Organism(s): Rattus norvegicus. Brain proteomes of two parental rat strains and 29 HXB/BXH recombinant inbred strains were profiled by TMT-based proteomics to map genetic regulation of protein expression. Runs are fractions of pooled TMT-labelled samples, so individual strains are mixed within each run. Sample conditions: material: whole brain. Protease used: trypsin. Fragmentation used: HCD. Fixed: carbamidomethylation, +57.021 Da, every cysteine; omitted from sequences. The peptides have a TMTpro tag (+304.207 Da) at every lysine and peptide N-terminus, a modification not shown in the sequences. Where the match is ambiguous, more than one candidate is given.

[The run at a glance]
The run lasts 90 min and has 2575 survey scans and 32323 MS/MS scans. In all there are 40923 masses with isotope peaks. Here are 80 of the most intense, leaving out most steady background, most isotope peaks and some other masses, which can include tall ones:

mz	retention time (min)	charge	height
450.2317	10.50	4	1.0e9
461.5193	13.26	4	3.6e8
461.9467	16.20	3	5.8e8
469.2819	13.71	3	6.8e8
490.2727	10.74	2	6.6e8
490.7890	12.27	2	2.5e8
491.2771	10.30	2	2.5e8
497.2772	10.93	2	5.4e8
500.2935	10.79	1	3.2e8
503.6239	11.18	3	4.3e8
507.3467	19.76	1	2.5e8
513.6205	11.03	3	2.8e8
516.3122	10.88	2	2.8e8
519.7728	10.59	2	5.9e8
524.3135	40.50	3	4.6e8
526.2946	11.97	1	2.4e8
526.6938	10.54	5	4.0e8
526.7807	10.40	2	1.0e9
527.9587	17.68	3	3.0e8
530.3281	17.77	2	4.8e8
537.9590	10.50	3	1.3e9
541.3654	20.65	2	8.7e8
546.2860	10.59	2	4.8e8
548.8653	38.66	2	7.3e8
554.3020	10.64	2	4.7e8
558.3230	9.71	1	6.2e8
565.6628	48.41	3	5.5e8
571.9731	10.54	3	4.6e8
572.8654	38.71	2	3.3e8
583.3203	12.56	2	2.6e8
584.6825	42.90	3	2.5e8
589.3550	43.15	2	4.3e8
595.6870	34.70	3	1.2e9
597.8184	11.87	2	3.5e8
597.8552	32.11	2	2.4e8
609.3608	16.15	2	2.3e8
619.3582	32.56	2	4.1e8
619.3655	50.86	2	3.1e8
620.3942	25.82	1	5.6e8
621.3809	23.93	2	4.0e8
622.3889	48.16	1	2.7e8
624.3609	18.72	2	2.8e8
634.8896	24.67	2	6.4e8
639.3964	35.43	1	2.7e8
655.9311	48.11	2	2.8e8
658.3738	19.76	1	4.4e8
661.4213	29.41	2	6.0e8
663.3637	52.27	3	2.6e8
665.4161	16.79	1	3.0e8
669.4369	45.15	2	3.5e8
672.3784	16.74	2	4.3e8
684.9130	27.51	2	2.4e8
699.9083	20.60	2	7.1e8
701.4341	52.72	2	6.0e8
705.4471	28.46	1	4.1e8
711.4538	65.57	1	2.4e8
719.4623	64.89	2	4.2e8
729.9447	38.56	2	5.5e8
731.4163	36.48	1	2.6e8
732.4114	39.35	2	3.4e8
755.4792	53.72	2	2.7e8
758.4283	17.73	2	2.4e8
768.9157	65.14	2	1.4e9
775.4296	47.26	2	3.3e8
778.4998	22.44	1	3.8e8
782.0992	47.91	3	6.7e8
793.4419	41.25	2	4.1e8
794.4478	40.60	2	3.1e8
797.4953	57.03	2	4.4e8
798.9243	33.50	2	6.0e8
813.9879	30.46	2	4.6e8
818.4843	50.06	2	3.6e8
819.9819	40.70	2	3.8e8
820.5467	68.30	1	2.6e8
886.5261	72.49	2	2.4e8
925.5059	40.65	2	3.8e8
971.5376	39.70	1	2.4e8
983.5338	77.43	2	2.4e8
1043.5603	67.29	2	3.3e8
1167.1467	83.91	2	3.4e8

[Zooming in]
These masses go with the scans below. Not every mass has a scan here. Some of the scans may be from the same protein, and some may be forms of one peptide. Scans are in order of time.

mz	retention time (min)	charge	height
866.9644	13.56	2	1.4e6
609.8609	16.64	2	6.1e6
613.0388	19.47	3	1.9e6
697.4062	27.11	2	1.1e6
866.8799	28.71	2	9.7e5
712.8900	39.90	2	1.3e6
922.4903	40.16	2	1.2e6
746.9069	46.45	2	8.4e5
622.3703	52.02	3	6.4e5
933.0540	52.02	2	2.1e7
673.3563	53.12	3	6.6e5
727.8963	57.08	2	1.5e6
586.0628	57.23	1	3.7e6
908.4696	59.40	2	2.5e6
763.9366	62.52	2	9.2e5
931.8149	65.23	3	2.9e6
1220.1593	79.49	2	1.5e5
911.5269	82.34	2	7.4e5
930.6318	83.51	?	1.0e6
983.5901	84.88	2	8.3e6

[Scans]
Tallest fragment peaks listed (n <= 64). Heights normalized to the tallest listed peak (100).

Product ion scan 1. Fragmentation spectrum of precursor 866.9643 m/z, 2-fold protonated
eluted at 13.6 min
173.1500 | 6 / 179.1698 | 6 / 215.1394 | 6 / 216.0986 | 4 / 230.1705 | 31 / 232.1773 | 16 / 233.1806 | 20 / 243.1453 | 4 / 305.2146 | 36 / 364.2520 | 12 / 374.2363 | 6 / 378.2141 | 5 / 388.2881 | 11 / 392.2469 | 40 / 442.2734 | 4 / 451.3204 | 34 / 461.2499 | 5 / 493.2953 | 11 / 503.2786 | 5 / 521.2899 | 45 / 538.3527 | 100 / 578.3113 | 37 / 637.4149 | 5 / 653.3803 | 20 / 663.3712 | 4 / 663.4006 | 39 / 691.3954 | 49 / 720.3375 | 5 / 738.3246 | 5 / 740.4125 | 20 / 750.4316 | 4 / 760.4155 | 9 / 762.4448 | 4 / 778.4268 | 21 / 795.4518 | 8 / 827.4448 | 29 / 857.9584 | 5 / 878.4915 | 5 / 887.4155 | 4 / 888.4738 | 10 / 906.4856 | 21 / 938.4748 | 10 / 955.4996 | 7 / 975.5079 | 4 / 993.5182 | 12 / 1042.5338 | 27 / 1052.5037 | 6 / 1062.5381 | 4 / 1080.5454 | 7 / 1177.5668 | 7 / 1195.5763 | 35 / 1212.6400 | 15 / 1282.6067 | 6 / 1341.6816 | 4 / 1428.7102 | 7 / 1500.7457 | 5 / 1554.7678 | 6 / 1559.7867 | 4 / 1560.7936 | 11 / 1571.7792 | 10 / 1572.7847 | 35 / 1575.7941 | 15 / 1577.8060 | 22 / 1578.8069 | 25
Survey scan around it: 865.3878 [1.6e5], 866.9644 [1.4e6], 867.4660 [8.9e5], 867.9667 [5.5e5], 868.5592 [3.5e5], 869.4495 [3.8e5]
Peaks accounted for: 451.32 is y1 | 538.35 is y2 | 653.38 is y3 | 740.41 is y4 | 827.44 is y5 | 955.50 is y6 | 1042.53 is y7 | 1212.64 is y9 | 1341.68 is y10 | 392.25 is b1 | 521.29 is b2 | 578.31 is b3 | 691.40 is b4 | 778.43 is b5 | 906.49 is b6 | 993.52 is b7 | 1080.55 is b8 | 1195.58 is b9 | 1282.61 is b10 | 938.47 is y6-NH3 | 503.28 is b2-H2O | 760.42 is b5-H2O | 888.47 is b6-H2O | 975.51 is b7-H2O | 1062.54 is b8-H2O | 1177.57 is b9-H2O | 364.25 is a1 | 493.30 is a2 | 663.40 is a4 | 750.43 is a5 | 878.49 is a6 | 857.96 is parent-H2O^2 | 216.10 is int(SQ) | 305.21 is cleaved tag
Putative peptide: SEGLSQSSDSK [confident, 99%]
From: non-specific serine/threonine protein kinase (Map4k4, A0A0G2K7W4)

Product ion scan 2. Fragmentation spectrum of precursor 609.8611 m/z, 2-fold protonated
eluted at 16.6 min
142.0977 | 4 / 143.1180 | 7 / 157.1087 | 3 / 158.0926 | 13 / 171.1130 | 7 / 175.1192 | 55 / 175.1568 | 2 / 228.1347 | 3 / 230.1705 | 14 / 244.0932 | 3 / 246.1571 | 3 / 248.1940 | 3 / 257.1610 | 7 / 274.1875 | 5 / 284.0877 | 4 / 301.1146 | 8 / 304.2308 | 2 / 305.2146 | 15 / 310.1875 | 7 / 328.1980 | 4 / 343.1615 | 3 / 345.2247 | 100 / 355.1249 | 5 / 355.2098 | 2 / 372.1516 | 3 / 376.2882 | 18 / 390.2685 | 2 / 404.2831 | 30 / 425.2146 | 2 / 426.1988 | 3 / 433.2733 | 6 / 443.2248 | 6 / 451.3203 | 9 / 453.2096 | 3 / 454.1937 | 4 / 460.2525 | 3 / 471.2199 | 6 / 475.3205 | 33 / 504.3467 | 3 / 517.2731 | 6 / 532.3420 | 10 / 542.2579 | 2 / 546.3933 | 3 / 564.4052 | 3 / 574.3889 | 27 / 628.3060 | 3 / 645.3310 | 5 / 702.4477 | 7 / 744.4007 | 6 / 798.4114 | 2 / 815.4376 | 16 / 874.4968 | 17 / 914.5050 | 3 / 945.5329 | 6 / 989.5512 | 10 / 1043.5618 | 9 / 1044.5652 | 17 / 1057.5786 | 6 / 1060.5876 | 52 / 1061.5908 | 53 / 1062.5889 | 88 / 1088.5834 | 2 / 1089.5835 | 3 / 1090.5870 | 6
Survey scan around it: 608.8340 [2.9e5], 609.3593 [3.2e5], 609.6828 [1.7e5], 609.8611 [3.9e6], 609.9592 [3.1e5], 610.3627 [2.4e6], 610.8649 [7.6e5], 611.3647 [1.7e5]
Peaks accounted for: 175.12 is y1 | 274.19 is y2 | 345.22 is y3 | 460.25 is y4 | 517.27 is y5 | 645.33 is y6 | 744.40 is y7 | 815.44 is y8 | 404.28 is b1 | 475.32 is b2 | 574.39 is b3 | 702.45 is b4 | 874.50 is b6 | 945.53 is b7 | 157.11 is y1-H2O | 158.09 is y1-NH3 | 257.16 is y2-NH3 | 328.20 is y3-NH3 | 443.22 is y4-NH3 | 628.31 is y6-NH3 | 798.41 is y8-NH3 | 376.29 is a1 | 546.39 is a3 | 143.12 is int(AV-CO) | 171.11 is int(AV) | 228.13 is int(VQ) | 244.09 is int(GDA) | 301.11 is int(QGD) | 343.16 is int(GDAV) | 372.15 is int(QGDA) | 305.21 is cleaved tag
Putative peptide: VAVQGDAVR [confident, 99%]
From: Bifunctional glutamate/proline--tRNA ligase (Eprs1, A0A8I6GJ92)

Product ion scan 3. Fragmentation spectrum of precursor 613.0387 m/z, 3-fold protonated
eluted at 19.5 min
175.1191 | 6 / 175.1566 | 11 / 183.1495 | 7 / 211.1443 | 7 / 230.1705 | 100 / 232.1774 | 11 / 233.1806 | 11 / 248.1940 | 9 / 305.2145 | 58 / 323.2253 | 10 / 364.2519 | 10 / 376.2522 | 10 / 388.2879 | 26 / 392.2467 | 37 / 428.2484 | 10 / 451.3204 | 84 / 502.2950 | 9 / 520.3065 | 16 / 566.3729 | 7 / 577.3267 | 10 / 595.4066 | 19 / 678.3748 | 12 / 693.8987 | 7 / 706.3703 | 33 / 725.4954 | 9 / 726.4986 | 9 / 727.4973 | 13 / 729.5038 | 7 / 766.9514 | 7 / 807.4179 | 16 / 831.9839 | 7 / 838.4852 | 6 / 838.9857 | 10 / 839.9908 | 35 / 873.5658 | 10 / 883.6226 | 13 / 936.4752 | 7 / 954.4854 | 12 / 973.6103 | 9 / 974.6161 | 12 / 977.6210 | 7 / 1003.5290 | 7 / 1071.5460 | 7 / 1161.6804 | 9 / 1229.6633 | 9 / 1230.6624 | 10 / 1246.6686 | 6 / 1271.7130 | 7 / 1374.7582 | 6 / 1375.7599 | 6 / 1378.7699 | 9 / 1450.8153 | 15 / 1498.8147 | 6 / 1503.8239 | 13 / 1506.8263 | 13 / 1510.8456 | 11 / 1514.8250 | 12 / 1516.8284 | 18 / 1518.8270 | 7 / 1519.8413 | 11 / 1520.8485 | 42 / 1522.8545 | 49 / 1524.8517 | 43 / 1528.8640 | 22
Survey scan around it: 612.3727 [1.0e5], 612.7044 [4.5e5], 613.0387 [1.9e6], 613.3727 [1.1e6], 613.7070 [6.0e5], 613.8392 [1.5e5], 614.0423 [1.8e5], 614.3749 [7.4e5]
Peaks accounted for: 451.32 is y1 | 883.62 is y2 | 566.37 is y4^2 | 392.25 is b1 | 520.31 is b2 | 577.33 is b3 | 706.37 is b4 | 807.42 is b5 | 954.49 is b6 | 693.90 is b7^2 | 502.30 is b2-H2O | 936.48 is b6-H2O | 364.25 is a1 | 678.37 is a4 | 305.21 is cleaved tag
Putative peptide: SQGETFKK [confident, 99%]
From: Ecotropic viral integration site 2A (Evi2a, A6HH89)

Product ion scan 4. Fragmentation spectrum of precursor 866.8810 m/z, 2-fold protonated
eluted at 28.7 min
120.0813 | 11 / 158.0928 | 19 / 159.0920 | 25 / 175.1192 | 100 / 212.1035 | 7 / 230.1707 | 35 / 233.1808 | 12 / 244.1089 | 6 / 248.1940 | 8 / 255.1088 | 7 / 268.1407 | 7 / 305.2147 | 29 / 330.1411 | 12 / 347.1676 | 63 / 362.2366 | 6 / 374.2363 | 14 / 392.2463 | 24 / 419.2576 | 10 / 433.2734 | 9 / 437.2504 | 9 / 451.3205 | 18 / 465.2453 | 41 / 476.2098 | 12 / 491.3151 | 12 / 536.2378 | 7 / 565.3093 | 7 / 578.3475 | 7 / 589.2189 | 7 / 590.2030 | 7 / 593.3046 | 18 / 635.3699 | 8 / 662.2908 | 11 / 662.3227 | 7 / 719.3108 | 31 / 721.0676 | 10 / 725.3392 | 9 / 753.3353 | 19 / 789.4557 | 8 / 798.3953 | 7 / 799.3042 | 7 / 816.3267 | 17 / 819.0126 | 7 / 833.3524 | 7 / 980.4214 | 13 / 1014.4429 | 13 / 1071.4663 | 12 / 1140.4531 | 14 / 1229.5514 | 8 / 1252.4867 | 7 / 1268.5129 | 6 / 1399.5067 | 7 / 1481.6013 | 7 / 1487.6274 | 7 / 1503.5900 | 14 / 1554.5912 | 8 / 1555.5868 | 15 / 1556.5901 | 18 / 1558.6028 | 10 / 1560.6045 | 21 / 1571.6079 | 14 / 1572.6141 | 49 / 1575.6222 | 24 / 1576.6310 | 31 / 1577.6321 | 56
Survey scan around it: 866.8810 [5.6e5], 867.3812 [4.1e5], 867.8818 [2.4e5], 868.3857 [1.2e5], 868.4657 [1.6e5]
Peaks accounted for: 175.12 is y1 | 347.17 is y3 | 476.21 is y4 | 662.29 is y5 | 719.31 is y6 | 833.35 is y7 | 980.42 is y8 | 1140.45 is y9 | 1268.51 is y10 | 465.25 is b1 | 593.30 is b2 | 753.34 is b3 | 1014.44 is b5 | 1071.47 is b6 | 158.09 is y1-NH3 | 330.14 is y3-NH3 | 816.33 is y7-NH3 | 437.25 is a1 | 565.31 is a2 | 725.34 is a3 | 244.11 is int(GW) | 120.08 is immonium F | 159.09 is immonium W | 305.21 is cleaved tag
Putative peptide: CQCFNGWEGDR [confident, 99%]
From: Integrin beta (Itgb8, A0ABK0L719)

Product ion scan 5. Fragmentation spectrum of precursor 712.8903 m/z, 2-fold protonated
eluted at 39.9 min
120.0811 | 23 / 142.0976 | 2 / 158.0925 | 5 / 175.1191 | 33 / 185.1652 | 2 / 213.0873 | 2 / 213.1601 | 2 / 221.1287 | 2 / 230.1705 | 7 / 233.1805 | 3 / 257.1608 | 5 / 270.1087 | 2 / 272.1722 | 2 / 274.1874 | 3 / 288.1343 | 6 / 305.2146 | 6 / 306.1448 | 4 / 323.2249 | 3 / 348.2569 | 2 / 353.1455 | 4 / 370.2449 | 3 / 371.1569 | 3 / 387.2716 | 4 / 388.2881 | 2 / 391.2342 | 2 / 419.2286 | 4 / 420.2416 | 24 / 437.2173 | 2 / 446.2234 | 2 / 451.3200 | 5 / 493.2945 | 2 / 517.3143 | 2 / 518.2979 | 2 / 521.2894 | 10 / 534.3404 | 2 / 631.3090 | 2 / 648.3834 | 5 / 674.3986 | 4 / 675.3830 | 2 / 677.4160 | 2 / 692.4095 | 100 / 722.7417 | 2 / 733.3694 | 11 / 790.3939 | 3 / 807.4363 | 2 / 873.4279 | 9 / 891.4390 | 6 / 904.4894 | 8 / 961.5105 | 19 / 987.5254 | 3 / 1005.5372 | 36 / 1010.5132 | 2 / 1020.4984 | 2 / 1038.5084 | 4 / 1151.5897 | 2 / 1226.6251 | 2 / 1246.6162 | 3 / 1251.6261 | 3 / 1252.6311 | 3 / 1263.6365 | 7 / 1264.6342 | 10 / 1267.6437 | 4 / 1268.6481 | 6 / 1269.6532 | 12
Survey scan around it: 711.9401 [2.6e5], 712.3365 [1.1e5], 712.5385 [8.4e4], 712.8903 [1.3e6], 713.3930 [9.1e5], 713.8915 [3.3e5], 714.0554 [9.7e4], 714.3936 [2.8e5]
Peaks accounted for: 175.12 is y1 | 274.19 is y2 | 387.27 is y3 | 534.34 is y4 | 692.41 is y6 | 807.44 is y7 | 904.49 is y8 | 1005.54 is y9 | 420.24 is b1 | 521.29 is b2 | 733.37 is b4 | 790.39 is b5 | 891.44 is b6 | 1038.51 is b7 | 1151.59 is b8 | 158.09 is y1-NH3 | 257.16 is y2-NH3 | 370.24 is y3-NH3 | 517.31 is y4-NH3 | 674.40 is y6-H2O | 675.38 is y6-NH3 | 987.53 is y9-H2O | 873.43 is b6-H2O | 1020.50 is b7-H2O | 493.29 is a2 | 1010.51 is a7 | 185.17 is int(LV-CO) | 213.09 is int(PD) | 213.16 is int(LV) | 270.11 is int(PDG) | 288.13 is int(GTF-H2O) | 306.14 is int(GTF) | 371.16 is int(TPDG) | 419.23 is int(GTFL) | 631.31 is int(PDGTFL) | 120.08 is immonium F | 305.21 is cleaved tag
Putative peptide: DTPDGTFLVR [confident, 99%]
From: Phosphatidylinositol 3-kinase regulatory subunit beta (Pik3r2, Q63788)

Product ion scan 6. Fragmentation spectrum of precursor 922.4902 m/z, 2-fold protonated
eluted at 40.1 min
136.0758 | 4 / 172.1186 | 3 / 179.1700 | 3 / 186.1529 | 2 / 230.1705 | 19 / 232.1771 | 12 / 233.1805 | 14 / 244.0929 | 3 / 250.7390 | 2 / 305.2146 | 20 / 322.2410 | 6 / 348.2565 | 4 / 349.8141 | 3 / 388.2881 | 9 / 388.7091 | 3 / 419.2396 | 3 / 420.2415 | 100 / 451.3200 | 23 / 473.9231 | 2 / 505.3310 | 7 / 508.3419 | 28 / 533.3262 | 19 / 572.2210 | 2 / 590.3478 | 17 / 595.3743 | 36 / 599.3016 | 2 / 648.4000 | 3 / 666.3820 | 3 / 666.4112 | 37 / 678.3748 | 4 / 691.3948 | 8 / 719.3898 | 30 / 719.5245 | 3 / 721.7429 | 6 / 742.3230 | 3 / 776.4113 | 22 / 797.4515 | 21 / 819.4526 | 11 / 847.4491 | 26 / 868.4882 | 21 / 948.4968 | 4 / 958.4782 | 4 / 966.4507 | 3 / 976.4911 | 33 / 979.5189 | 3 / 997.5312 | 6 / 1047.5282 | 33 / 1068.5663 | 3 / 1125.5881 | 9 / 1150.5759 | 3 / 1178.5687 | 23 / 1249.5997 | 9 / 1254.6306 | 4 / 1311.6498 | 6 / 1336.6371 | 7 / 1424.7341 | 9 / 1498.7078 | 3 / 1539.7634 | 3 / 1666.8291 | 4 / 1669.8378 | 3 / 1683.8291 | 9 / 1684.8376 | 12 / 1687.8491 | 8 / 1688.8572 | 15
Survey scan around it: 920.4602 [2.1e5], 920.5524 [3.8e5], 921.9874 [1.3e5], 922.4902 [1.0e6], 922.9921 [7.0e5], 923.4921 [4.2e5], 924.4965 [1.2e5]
Peaks accounted for: 451.32 is y1 | 508.34 is y2 | 595.37 is y3 | 666.41 is y4 | 797.45 is y5 | 868.49 is y6 | 997.53 is y7 | 1068.57 is y8 | 1125.59 is y9 | 1254.63 is y10 | 1311.65 is y11 | 1424.73 is y12 | 420.24 is b1 | 533.33 is b2 | 590.35 is b3 | 719.39 is b4 | 776.41 is b5 | 847.45 is b6 | 976.49 is b7 | 1047.53 is b8 | 1178.57 is b9 | 1249.60 is b10 | 1336.64 is b11 | 648.40 is y4-H2O | 979.52 is y7-H2O | 958.48 is b7-H2O | 505.33 is a2 | 691.39 is a4 | 819.45 is a6 | 948.50 is a7 | 1150.58 is a9 | 244.09 is int(GEG) | 305.21 is cleaved tag
Putative peptide: DLGEGAEAMASGK [confident, 99%]
From: Chloride intracellular channel protein 6 (Clic6, Q811Q2)

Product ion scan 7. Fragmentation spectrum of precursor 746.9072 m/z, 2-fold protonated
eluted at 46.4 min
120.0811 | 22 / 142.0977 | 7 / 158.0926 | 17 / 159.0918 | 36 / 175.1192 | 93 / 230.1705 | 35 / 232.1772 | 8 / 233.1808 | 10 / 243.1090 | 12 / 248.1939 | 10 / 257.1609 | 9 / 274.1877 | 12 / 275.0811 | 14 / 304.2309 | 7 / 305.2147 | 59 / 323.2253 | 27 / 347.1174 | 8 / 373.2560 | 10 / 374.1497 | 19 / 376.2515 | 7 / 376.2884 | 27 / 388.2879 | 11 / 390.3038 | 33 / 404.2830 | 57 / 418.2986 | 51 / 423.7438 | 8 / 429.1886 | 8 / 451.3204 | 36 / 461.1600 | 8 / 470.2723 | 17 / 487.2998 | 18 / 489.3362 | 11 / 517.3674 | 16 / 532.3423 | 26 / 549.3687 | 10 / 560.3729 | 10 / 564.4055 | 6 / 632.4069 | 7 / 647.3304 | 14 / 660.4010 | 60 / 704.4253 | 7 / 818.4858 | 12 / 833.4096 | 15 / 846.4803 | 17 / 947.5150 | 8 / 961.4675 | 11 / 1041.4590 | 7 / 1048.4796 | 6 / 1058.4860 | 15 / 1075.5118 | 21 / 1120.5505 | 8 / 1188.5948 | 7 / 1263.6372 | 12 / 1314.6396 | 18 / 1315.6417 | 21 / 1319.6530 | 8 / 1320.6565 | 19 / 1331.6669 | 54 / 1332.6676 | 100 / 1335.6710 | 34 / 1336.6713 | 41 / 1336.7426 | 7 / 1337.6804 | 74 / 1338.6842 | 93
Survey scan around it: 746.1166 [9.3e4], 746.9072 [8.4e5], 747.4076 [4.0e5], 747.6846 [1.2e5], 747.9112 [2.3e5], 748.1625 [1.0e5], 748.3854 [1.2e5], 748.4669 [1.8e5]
Peaks accounted for: 175.12 is y1 | 274.19 is y2 | 373.26 is y3 | 487.30 is y4 | 647.33 is y5 | 833.41 is y6 | 961.47 is y7 | 1075.51 is y8 | 418.30 is b1 | 532.34 is b2 | 660.40 is b3 | 846.48 is b4 | 1120.55 is b6 | 158.09 is y1-NH3 | 257.16 is y2-NH3 | 470.27 is y4-NH3 | 1058.49 is y8-NH3 | 390.30 is a1 | 632.41 is a3 | 818.49 is a4 | 374.15 is int(CNV) | 429.19 is int(NQW) | 461.16 is int(WCN) | 159.09 is immonium W | 305.21 is cleaved tag
Putative peptide: LNQWCNVVR [confident, 99%]
From: Bifunctional glutamate/proline--tRNA ligase (Eprs1, A0A8I6GJ92)

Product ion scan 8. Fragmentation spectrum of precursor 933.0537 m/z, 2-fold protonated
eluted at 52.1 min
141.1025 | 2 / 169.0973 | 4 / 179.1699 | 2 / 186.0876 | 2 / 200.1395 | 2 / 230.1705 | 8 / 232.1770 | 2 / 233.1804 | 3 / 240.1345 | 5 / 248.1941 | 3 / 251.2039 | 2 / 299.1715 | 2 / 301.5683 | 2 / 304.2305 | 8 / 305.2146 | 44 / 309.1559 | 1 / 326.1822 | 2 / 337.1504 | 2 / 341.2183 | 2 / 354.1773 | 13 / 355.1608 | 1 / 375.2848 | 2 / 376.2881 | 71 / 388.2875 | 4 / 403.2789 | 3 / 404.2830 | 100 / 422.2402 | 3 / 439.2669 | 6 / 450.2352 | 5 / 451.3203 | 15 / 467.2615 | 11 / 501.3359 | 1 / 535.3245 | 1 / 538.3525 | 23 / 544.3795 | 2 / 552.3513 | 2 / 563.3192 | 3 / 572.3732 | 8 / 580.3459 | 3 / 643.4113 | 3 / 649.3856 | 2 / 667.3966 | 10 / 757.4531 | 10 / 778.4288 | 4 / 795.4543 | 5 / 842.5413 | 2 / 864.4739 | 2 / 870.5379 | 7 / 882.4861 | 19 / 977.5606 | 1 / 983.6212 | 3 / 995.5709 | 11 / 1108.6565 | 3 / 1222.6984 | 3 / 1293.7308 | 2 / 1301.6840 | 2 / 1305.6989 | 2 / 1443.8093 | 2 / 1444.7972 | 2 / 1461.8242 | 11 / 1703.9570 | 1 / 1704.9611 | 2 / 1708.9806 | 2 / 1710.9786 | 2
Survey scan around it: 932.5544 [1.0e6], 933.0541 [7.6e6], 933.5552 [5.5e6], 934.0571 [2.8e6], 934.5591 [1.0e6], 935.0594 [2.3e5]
Peaks accounted for: 451.32 is y1 | 538.35 is y2 | 667.40 is y3 | 795.45 is y4 | 882.49 is y5 | 995.57 is y6 | 1108.66 is y7 | 1222.70 is y8 | 1293.73 is y9 | 1461.82 is y11 | 404.28 is b1 | 501.34 is b2 | 572.37 is b3 | 643.41 is b4 | 757.45 is b5 | 870.54 is b6 | 983.62 is b7 | 649.39 is y3-H2O | 778.43 is y4-NH3 | 864.47 is y5-H2O | 977.56 is y6-H2O | 1443.81 is y11-H2O | 1444.80 is y11-NH3 | 376.29 is a1 | 544.38 is a3 | 842.54 is a6 | 141.10 is int(PA-CO) | 169.10 is int(PA) | 186.09 is int(AN) | 240.13 is int(PAA) | 299.17 is int(ANI) | 341.22 is int(NIL) | 354.18 is int(PAAN) | 467.26 is int(PAANI) | 580.35 is int(PAANIL) | 305.21 is cleaved tag
Putative peptide: VPAANILSQESK [confident, 99%]
From: Isovaleryl-CoA dehydrogenase, mitochondrial (Ivd, P12007)

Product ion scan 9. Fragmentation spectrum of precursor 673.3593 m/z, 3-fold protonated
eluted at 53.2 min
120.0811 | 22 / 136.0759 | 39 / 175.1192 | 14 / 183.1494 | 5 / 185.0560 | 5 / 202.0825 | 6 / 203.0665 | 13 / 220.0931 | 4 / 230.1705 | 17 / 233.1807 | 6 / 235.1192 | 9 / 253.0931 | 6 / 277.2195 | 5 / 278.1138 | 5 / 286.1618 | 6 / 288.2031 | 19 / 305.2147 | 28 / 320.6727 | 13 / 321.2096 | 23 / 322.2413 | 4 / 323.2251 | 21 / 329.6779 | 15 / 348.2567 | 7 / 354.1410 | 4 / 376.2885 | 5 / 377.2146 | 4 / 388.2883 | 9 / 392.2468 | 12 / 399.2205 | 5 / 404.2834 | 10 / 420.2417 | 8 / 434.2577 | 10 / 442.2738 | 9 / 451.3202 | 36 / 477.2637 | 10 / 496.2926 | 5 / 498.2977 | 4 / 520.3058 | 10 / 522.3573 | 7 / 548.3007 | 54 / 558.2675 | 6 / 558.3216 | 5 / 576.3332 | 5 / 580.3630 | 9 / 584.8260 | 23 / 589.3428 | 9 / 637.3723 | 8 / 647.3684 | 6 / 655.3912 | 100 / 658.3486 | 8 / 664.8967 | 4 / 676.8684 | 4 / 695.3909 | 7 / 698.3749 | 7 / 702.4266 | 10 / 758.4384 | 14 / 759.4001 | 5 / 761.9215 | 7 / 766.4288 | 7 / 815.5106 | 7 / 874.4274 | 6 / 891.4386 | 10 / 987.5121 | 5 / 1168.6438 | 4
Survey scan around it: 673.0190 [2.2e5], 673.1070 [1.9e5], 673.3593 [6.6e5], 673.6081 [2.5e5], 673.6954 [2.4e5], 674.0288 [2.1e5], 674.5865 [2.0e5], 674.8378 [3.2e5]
Peaks accounted for: 175.12 is y1 | 288.20 is y2 | 759.40 is y6 | 874.43 is y7 | 987.51 is y8 | 434.26 is b1 | 286.16 is b2^2 | 658.35 is b3 | 329.68 is b3^2 | 320.67 is b3-H2O^2 | 377.21 is b4-H2O^2 | 305.21 is cleaved tag
Putative peptide: EHSILM[+15.9949]IDEINDIR [fairly confident, 90%]
From: Solute carrier family 12 member 2 (Slc12a2, E9PTX9)

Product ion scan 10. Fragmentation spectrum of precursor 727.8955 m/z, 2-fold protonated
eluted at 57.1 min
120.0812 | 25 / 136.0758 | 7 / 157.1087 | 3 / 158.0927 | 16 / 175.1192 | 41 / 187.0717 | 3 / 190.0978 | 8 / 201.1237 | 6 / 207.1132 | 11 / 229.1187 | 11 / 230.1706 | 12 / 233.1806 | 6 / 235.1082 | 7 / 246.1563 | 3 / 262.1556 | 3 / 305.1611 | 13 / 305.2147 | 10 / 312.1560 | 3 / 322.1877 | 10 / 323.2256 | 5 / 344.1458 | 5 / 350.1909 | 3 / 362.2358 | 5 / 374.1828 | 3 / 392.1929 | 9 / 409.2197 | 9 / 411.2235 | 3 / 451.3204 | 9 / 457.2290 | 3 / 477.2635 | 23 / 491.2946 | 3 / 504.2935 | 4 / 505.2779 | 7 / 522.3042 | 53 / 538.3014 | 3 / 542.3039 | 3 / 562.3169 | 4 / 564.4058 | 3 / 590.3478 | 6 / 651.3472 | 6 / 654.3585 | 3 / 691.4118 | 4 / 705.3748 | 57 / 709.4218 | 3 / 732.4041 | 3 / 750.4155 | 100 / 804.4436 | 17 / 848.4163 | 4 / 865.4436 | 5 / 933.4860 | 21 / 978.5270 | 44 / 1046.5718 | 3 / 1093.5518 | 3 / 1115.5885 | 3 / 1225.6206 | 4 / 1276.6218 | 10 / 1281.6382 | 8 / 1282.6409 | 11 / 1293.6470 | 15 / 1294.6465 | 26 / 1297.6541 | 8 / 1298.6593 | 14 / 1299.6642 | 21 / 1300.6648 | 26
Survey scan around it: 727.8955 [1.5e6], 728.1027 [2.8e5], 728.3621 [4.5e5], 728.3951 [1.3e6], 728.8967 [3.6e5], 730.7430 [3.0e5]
Peaks accounted for: 175.12 is y1 | 322.19 is y2 | 409.22 is y3 | 522.30 is y4 | 651.35 is y5 | 750.42 is y6 | 865.44 is y7 | 978.53 is y8 | 1093.55 is y9 | 362.24 is b1 | 477.26 is b2 | 590.35 is b3 | 705.37 is b4 | 804.44 is b5 | 933.49 is b6 | 1046.57 is b7 | 157.11 is y1-H2O | 158.09 is y1-NH3 | 305.16 is y2-NH3 | 392.19 is y3-NH3 | 504.29 is y4-H2O | 505.28 is y4-NH3 | 732.40 is y6-H2O | 848.42 is y7-NH3 | 1115.59 is b8-H2O | 201.12 is int(LS) | 207.11 is int(SF-CO) | 229.12 is int(DL) | 235.11 is int(SF) | 344.15 is int(DLD) | 457.23 is int(LDVE) | 120.08 is immonium F | 305.21 is cleaved tag
Putative peptide: GDLDVELSFR [confident, 99%]
From: Vinexin (Sorbs3, A6HTJ5)

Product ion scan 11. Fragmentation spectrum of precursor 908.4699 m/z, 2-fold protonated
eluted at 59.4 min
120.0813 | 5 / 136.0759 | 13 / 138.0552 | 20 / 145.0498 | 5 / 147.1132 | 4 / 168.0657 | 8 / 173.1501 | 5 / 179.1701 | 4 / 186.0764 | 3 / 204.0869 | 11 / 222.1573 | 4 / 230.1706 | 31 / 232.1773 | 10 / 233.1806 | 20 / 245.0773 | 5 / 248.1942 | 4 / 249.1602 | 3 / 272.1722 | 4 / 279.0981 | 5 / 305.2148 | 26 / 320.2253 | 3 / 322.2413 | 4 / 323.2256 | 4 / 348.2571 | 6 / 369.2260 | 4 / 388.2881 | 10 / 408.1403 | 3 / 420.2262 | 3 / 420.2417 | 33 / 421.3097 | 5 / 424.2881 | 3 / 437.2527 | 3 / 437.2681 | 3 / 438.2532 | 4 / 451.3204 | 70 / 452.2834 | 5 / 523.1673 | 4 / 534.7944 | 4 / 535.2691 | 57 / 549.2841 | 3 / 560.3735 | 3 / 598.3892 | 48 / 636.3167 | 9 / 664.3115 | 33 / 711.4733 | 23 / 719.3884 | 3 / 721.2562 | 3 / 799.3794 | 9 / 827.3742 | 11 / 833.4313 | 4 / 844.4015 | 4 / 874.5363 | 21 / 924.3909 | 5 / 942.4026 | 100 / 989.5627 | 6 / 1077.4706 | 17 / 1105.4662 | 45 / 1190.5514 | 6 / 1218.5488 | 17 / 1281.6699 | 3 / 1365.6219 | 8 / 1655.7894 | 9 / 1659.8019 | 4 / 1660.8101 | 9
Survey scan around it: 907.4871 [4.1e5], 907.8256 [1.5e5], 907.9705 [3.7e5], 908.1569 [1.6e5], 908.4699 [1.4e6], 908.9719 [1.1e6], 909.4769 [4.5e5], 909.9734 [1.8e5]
Peaks accounted for: 451.32 is y1 | 598.39 is y2 | 711.47 is y3 | 874.54 is y4 | 989.56 is y5 | 1281.67 is y7 | 420.24 is b1 | 535.27 is b2 | 664.31 is b3 | 827.37 is b4 | 942.40 is b5 | 1105.47 is b6 | 1218.55 is b7 | 1365.62 is b8 | 924.39 is b5-H2O | 636.32 is a3 | 799.38 is a4 | 1077.47 is a6 | 1190.55 is a7 | 245.08 is int(DE) | 279.10 is int(YD) | 408.14 is int(DEY) | 523.17 is int(DEYD) | 120.08 is immonium F | 136.08 is immonium Y | 305.21 is cleaved tag
Putative peptide: DDEYDYLFK [confident, 99%]
From: Ras-related protein Rab-11A (Rab11a, P62494) (or a close relative)

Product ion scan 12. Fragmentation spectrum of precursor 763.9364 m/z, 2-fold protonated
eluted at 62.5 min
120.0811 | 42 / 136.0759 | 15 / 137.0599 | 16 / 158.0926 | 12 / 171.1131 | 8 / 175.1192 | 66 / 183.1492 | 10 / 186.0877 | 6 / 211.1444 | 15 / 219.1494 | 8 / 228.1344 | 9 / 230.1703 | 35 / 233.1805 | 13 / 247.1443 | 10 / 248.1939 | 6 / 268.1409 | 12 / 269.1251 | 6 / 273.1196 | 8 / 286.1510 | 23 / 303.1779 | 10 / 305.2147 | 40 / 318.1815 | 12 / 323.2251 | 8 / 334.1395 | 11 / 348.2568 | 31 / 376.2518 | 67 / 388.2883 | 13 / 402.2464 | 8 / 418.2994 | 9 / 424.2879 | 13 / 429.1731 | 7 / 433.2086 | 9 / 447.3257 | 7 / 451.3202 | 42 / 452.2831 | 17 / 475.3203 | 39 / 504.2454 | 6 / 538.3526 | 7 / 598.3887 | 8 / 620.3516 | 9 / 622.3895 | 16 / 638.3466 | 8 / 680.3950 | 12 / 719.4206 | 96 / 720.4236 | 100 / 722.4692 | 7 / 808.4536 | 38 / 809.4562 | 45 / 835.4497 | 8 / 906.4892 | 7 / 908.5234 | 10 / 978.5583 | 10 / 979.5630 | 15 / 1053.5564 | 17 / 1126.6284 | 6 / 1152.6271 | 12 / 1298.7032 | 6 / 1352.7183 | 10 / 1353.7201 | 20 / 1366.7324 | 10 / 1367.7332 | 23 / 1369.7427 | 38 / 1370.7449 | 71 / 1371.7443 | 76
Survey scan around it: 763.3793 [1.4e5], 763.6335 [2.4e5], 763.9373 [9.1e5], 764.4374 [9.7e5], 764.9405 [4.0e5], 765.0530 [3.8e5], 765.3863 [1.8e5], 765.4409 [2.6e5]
Peaks accounted for: 175.12 is y1 | 303.18 is y2 | 402.25 is y3 | 620.35 is y5 | 719.42 is y6 | 376.25 is b1 | 475.32 is b2 | 622.39 is b3 | 808.45 is b5 | 978.56 is b7 | 158.09 is y1-NH3 | 286.15 is y2-NH3 | 348.26 is a1 | 447.33 is a2 | 318.18 is int(VFA) | 334.14 is int(FAD) | 433.21 is int(VFAD) | 120.08 is immonium F | 305.21 is cleaved tag
Putative peptide: AVFADVAFVQR [confident, 99%]
From: Threonine synthase-like 2 (Thnsl2, Q5M7T9)

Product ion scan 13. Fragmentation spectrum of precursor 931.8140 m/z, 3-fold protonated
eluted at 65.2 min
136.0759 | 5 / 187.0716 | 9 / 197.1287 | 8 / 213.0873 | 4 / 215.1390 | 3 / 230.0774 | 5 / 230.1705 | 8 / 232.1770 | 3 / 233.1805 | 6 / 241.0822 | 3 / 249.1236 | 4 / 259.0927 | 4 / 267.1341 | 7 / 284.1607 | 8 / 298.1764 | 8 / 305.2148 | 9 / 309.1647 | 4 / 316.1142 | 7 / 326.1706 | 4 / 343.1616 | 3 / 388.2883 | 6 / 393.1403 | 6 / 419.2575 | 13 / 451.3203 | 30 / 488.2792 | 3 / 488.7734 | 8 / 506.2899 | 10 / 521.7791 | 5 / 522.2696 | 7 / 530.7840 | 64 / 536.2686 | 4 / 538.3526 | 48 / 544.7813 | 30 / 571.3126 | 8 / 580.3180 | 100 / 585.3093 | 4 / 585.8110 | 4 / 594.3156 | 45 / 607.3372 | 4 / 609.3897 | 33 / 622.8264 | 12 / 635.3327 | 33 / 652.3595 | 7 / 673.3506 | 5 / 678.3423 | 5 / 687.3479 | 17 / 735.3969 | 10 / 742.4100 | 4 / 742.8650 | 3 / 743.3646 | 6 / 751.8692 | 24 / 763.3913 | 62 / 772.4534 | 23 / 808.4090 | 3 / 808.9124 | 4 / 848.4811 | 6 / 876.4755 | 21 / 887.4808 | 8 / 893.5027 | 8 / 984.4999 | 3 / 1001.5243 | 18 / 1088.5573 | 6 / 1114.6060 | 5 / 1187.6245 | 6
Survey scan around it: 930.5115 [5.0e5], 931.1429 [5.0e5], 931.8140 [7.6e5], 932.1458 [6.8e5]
Peaks accounted for: 451.32 is y1 | 538.35 is y2 | 609.39 is y3 | 772.45 is y4 | 887.48 is y5 | 1001.52 is y6 | 1114.61 is y7 | 419.26 is b1 | 506.29 is b2 | 635.33 is b3 | 763.39 is b4 | 876.48 is b5 | 984.50 is y6-NH3 | 488.28 is b2-H2O | 1088.56 is b7-CH4SO | 1187.62 is b8-CH4SO | 607.34 is a3 | 735.40 is a4 | 848.48 is a5 | 316.11 is int(GEE) | 343.16 is int(IND) | 393.14 is int(NDY) | 136.08 is immonium Y | 305.21 is cleaved tag
Putative peptide: NSEQIM[+15.9949]EVGEELINDYASK [confident, 99%]
From: ER membrane protein complex subunit 2 (Emc2, B0BNG0)

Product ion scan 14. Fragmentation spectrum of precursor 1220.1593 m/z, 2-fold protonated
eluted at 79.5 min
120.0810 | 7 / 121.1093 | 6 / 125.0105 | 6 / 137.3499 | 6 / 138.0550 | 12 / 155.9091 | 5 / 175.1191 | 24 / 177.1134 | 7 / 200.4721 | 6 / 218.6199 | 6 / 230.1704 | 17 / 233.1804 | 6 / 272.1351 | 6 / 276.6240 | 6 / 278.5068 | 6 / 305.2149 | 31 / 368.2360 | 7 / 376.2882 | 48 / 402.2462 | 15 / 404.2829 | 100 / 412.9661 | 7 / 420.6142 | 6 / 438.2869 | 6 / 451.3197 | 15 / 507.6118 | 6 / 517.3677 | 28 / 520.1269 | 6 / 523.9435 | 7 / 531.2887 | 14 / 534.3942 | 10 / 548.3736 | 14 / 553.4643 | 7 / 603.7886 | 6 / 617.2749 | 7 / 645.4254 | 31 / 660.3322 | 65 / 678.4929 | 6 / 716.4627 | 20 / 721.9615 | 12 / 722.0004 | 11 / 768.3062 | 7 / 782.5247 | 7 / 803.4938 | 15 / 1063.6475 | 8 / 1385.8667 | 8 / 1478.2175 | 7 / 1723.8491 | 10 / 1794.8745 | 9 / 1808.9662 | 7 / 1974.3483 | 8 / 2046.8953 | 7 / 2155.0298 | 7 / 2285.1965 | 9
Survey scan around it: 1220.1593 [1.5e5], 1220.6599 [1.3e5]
Peaks accounted for: 175.12 is y1 | 402.25 is y3 | 531.29 is y4 | 660.33 is y5 | 1723.85 is y15 | 1794.87 is y16 | 404.28 is b1 | 517.37 is b2 | 645.43 is b3 | 716.46 is b4 | 803.49 is b5 | 1063.65 is b7 | 272.14 is y2-NH3 | 376.29 is a1 | 120.08 is immonium F | 305.21 is cleaved tag
Putative peptide: VLQASFLNSSVLTDEELNR [confident, 99%]
From: Zinc fingers and homeoboxes protein 1 (Zhx1, Q8R515)

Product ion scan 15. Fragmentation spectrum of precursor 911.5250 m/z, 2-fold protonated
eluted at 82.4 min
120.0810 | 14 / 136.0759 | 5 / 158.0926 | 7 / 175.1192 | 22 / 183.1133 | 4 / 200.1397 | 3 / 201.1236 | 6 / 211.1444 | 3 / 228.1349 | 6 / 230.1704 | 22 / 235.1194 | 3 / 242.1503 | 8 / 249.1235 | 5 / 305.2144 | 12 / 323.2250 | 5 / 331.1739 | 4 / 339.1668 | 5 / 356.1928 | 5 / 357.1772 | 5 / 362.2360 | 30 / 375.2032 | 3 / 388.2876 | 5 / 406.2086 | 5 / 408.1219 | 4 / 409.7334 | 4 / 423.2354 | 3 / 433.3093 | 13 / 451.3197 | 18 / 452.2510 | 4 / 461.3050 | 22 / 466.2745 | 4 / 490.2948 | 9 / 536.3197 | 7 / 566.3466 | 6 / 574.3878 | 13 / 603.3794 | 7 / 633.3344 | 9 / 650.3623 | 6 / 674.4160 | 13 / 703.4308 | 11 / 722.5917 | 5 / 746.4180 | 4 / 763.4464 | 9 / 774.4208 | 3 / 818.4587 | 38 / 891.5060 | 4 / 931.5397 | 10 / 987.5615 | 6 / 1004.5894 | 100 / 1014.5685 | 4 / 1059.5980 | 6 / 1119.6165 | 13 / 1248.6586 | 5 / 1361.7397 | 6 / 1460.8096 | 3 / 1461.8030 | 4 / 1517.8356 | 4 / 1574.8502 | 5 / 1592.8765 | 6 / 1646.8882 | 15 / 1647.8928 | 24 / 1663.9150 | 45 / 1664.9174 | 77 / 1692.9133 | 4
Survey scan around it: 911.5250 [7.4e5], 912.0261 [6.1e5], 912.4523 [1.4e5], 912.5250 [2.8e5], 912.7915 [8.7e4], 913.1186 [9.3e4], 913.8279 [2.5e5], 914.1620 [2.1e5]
Peaks accounted for: 175.12 is y1 | 423.24 is y3 | 536.32 is y4 | 650.36 is y5 | 763.45 is y6 | 891.51 is y7 | 1004.59 is y8 | 1119.62 is y9 | 1248.66 is y10 | 1361.74 is y11 | 1460.81 is y12 | 362.24 is b1 | 461.31 is b2 | 574.39 is b3 | 703.43 is b4 | 818.46 is b5 | 931.54 is b6 | 1059.60 is b7 | 158.09 is y1-NH3 | 406.21 is y3-NH3 | 633.33 is y5-NH3 | 746.42 is y6-NH3 | 987.56 is y8-NH3 | 433.31 is a2 | 200.14 is int(LN-CO) | 228.13 is int(LN) | 242.15 is int(IQ) | 249.12 is int(FT) | 356.19 is int(QLN) | 357.18 is int(DIQ) | 375.20 is int(NLF) | 120.08 is immonium F | 305.21 is cleaved tag | 1461.80 is y12 isotope
Putative peptide: GVLEDIQLNLFTR [confident, 99%]
From: Bifunctional glutamate/proline--tRNA ligase (Eprs1, A0A8I6GJ92)

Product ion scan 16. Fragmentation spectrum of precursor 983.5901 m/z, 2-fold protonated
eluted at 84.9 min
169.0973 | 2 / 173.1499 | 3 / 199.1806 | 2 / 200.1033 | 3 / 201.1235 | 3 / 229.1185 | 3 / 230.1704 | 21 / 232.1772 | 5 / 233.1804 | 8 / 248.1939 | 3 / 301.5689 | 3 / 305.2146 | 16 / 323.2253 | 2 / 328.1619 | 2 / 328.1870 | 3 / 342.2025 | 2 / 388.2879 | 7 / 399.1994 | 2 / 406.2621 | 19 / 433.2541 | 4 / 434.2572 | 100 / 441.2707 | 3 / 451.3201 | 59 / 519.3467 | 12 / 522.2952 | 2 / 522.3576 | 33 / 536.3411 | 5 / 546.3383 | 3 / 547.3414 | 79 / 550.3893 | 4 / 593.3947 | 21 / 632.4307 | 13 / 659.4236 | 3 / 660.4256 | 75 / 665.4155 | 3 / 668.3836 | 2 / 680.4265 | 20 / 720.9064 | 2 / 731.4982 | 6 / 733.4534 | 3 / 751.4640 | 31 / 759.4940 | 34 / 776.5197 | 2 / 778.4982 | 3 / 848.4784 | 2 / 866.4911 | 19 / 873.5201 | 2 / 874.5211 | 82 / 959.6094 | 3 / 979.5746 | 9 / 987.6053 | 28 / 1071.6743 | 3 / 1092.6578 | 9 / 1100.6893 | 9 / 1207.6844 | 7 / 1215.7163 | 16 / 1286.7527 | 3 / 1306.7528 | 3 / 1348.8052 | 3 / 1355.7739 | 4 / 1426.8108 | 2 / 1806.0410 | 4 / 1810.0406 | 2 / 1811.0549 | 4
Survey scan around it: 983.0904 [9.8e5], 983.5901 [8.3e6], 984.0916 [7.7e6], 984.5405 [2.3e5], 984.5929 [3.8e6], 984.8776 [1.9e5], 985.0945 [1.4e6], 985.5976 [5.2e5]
Peaks accounted for: 451.32 is y1 | 522.36 is y2 | 593.39 is y3 | 680.43 is y4 | 751.46 is y5 | 866.49 is y6 | 979.57 is y7 | 1092.66 is y8 | 1207.68 is y9 | 1306.75 is y10 | 434.26 is b1 | 547.34 is b2 | 660.43 is b3 | 759.49 is b4 | 874.52 is b5 | 987.61 is b6 | 1100.69 is b7 | 1215.72 is b8 | 1286.75 is b9 | 733.45 is y5-H2O | 848.48 is y6-H2O | 1355.77 is b10-H2O | 1426.81 is b11-H2O | 406.26 is a1 | 519.35 is a2 | 632.43 is a3 | 731.50 is a4 | 959.61 is a6 | 201.12 is int(DL-CO) | 229.12 is int(DL) | 328.19 is int(LVD) | 342.20 is int(DLI) | 441.27 is int(LLVD) | 305.21 is cleaved tag
Putative peptide: ELLVDLIDASAAK [confident, 99%]
From: Plexin-D1 (Plxnd1, D4AA77)

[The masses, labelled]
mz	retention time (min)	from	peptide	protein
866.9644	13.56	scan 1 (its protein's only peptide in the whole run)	SEGLSQSSDSK	Map4k4 (rests on one peptide)
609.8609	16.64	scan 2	VAVQGDAVR	Eprs1
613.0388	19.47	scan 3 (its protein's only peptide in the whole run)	SQGETFKK	Evi2a (rests on one peptide)
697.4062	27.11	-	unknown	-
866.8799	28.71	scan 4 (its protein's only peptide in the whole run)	CQCFNGWEGDR	Itgb8 (rests on one peptide)
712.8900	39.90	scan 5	DTPDGTFLVR	Pik3r2
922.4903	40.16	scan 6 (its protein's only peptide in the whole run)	DLGEGAEAMASGK	Clic6 (rests on one peptide)
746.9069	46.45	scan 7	LNQWCNVVR	Eprs1
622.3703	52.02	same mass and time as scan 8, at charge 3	VPAANILSQESK	Ivd
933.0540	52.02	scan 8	VPAANILSQESK	Ivd
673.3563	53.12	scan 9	EHSILM[+15.9949]IDEINDIR	Slc12a2
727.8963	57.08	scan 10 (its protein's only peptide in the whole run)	GDLDVELSFR	Sorbs3 (rests on one peptide)
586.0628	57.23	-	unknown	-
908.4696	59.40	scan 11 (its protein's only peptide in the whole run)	DDEYDYLFK	Rab11a (or a close relative) (rests on one peptide)
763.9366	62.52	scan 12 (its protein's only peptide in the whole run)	AVFADVAFVQR	Thnsl2 (rests on one peptide)
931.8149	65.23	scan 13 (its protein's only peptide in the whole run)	NSEQIM[+15.9949]EVGEELINDYASK	Emc2 (rests on one peptide)
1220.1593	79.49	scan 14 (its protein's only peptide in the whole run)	VLQASFLNSSVLTDEELNR	Zhx1 (rests on one peptide)
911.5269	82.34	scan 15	GVLEDIQLNLFTR	Eprs1
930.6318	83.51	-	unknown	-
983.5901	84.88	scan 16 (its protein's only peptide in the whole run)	ELLVDLIDASAAK	Plxnd1 (rests on one peptide)

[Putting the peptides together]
- Scans 2, 7 and 15: 3 peptides of Bifunctional glutamate/proline--tRNA ligase (Eprs1, A0A8I6GJ92). These scans cover residues 764-772, 1151-1159 and 1410-1422 of its 1519 residues.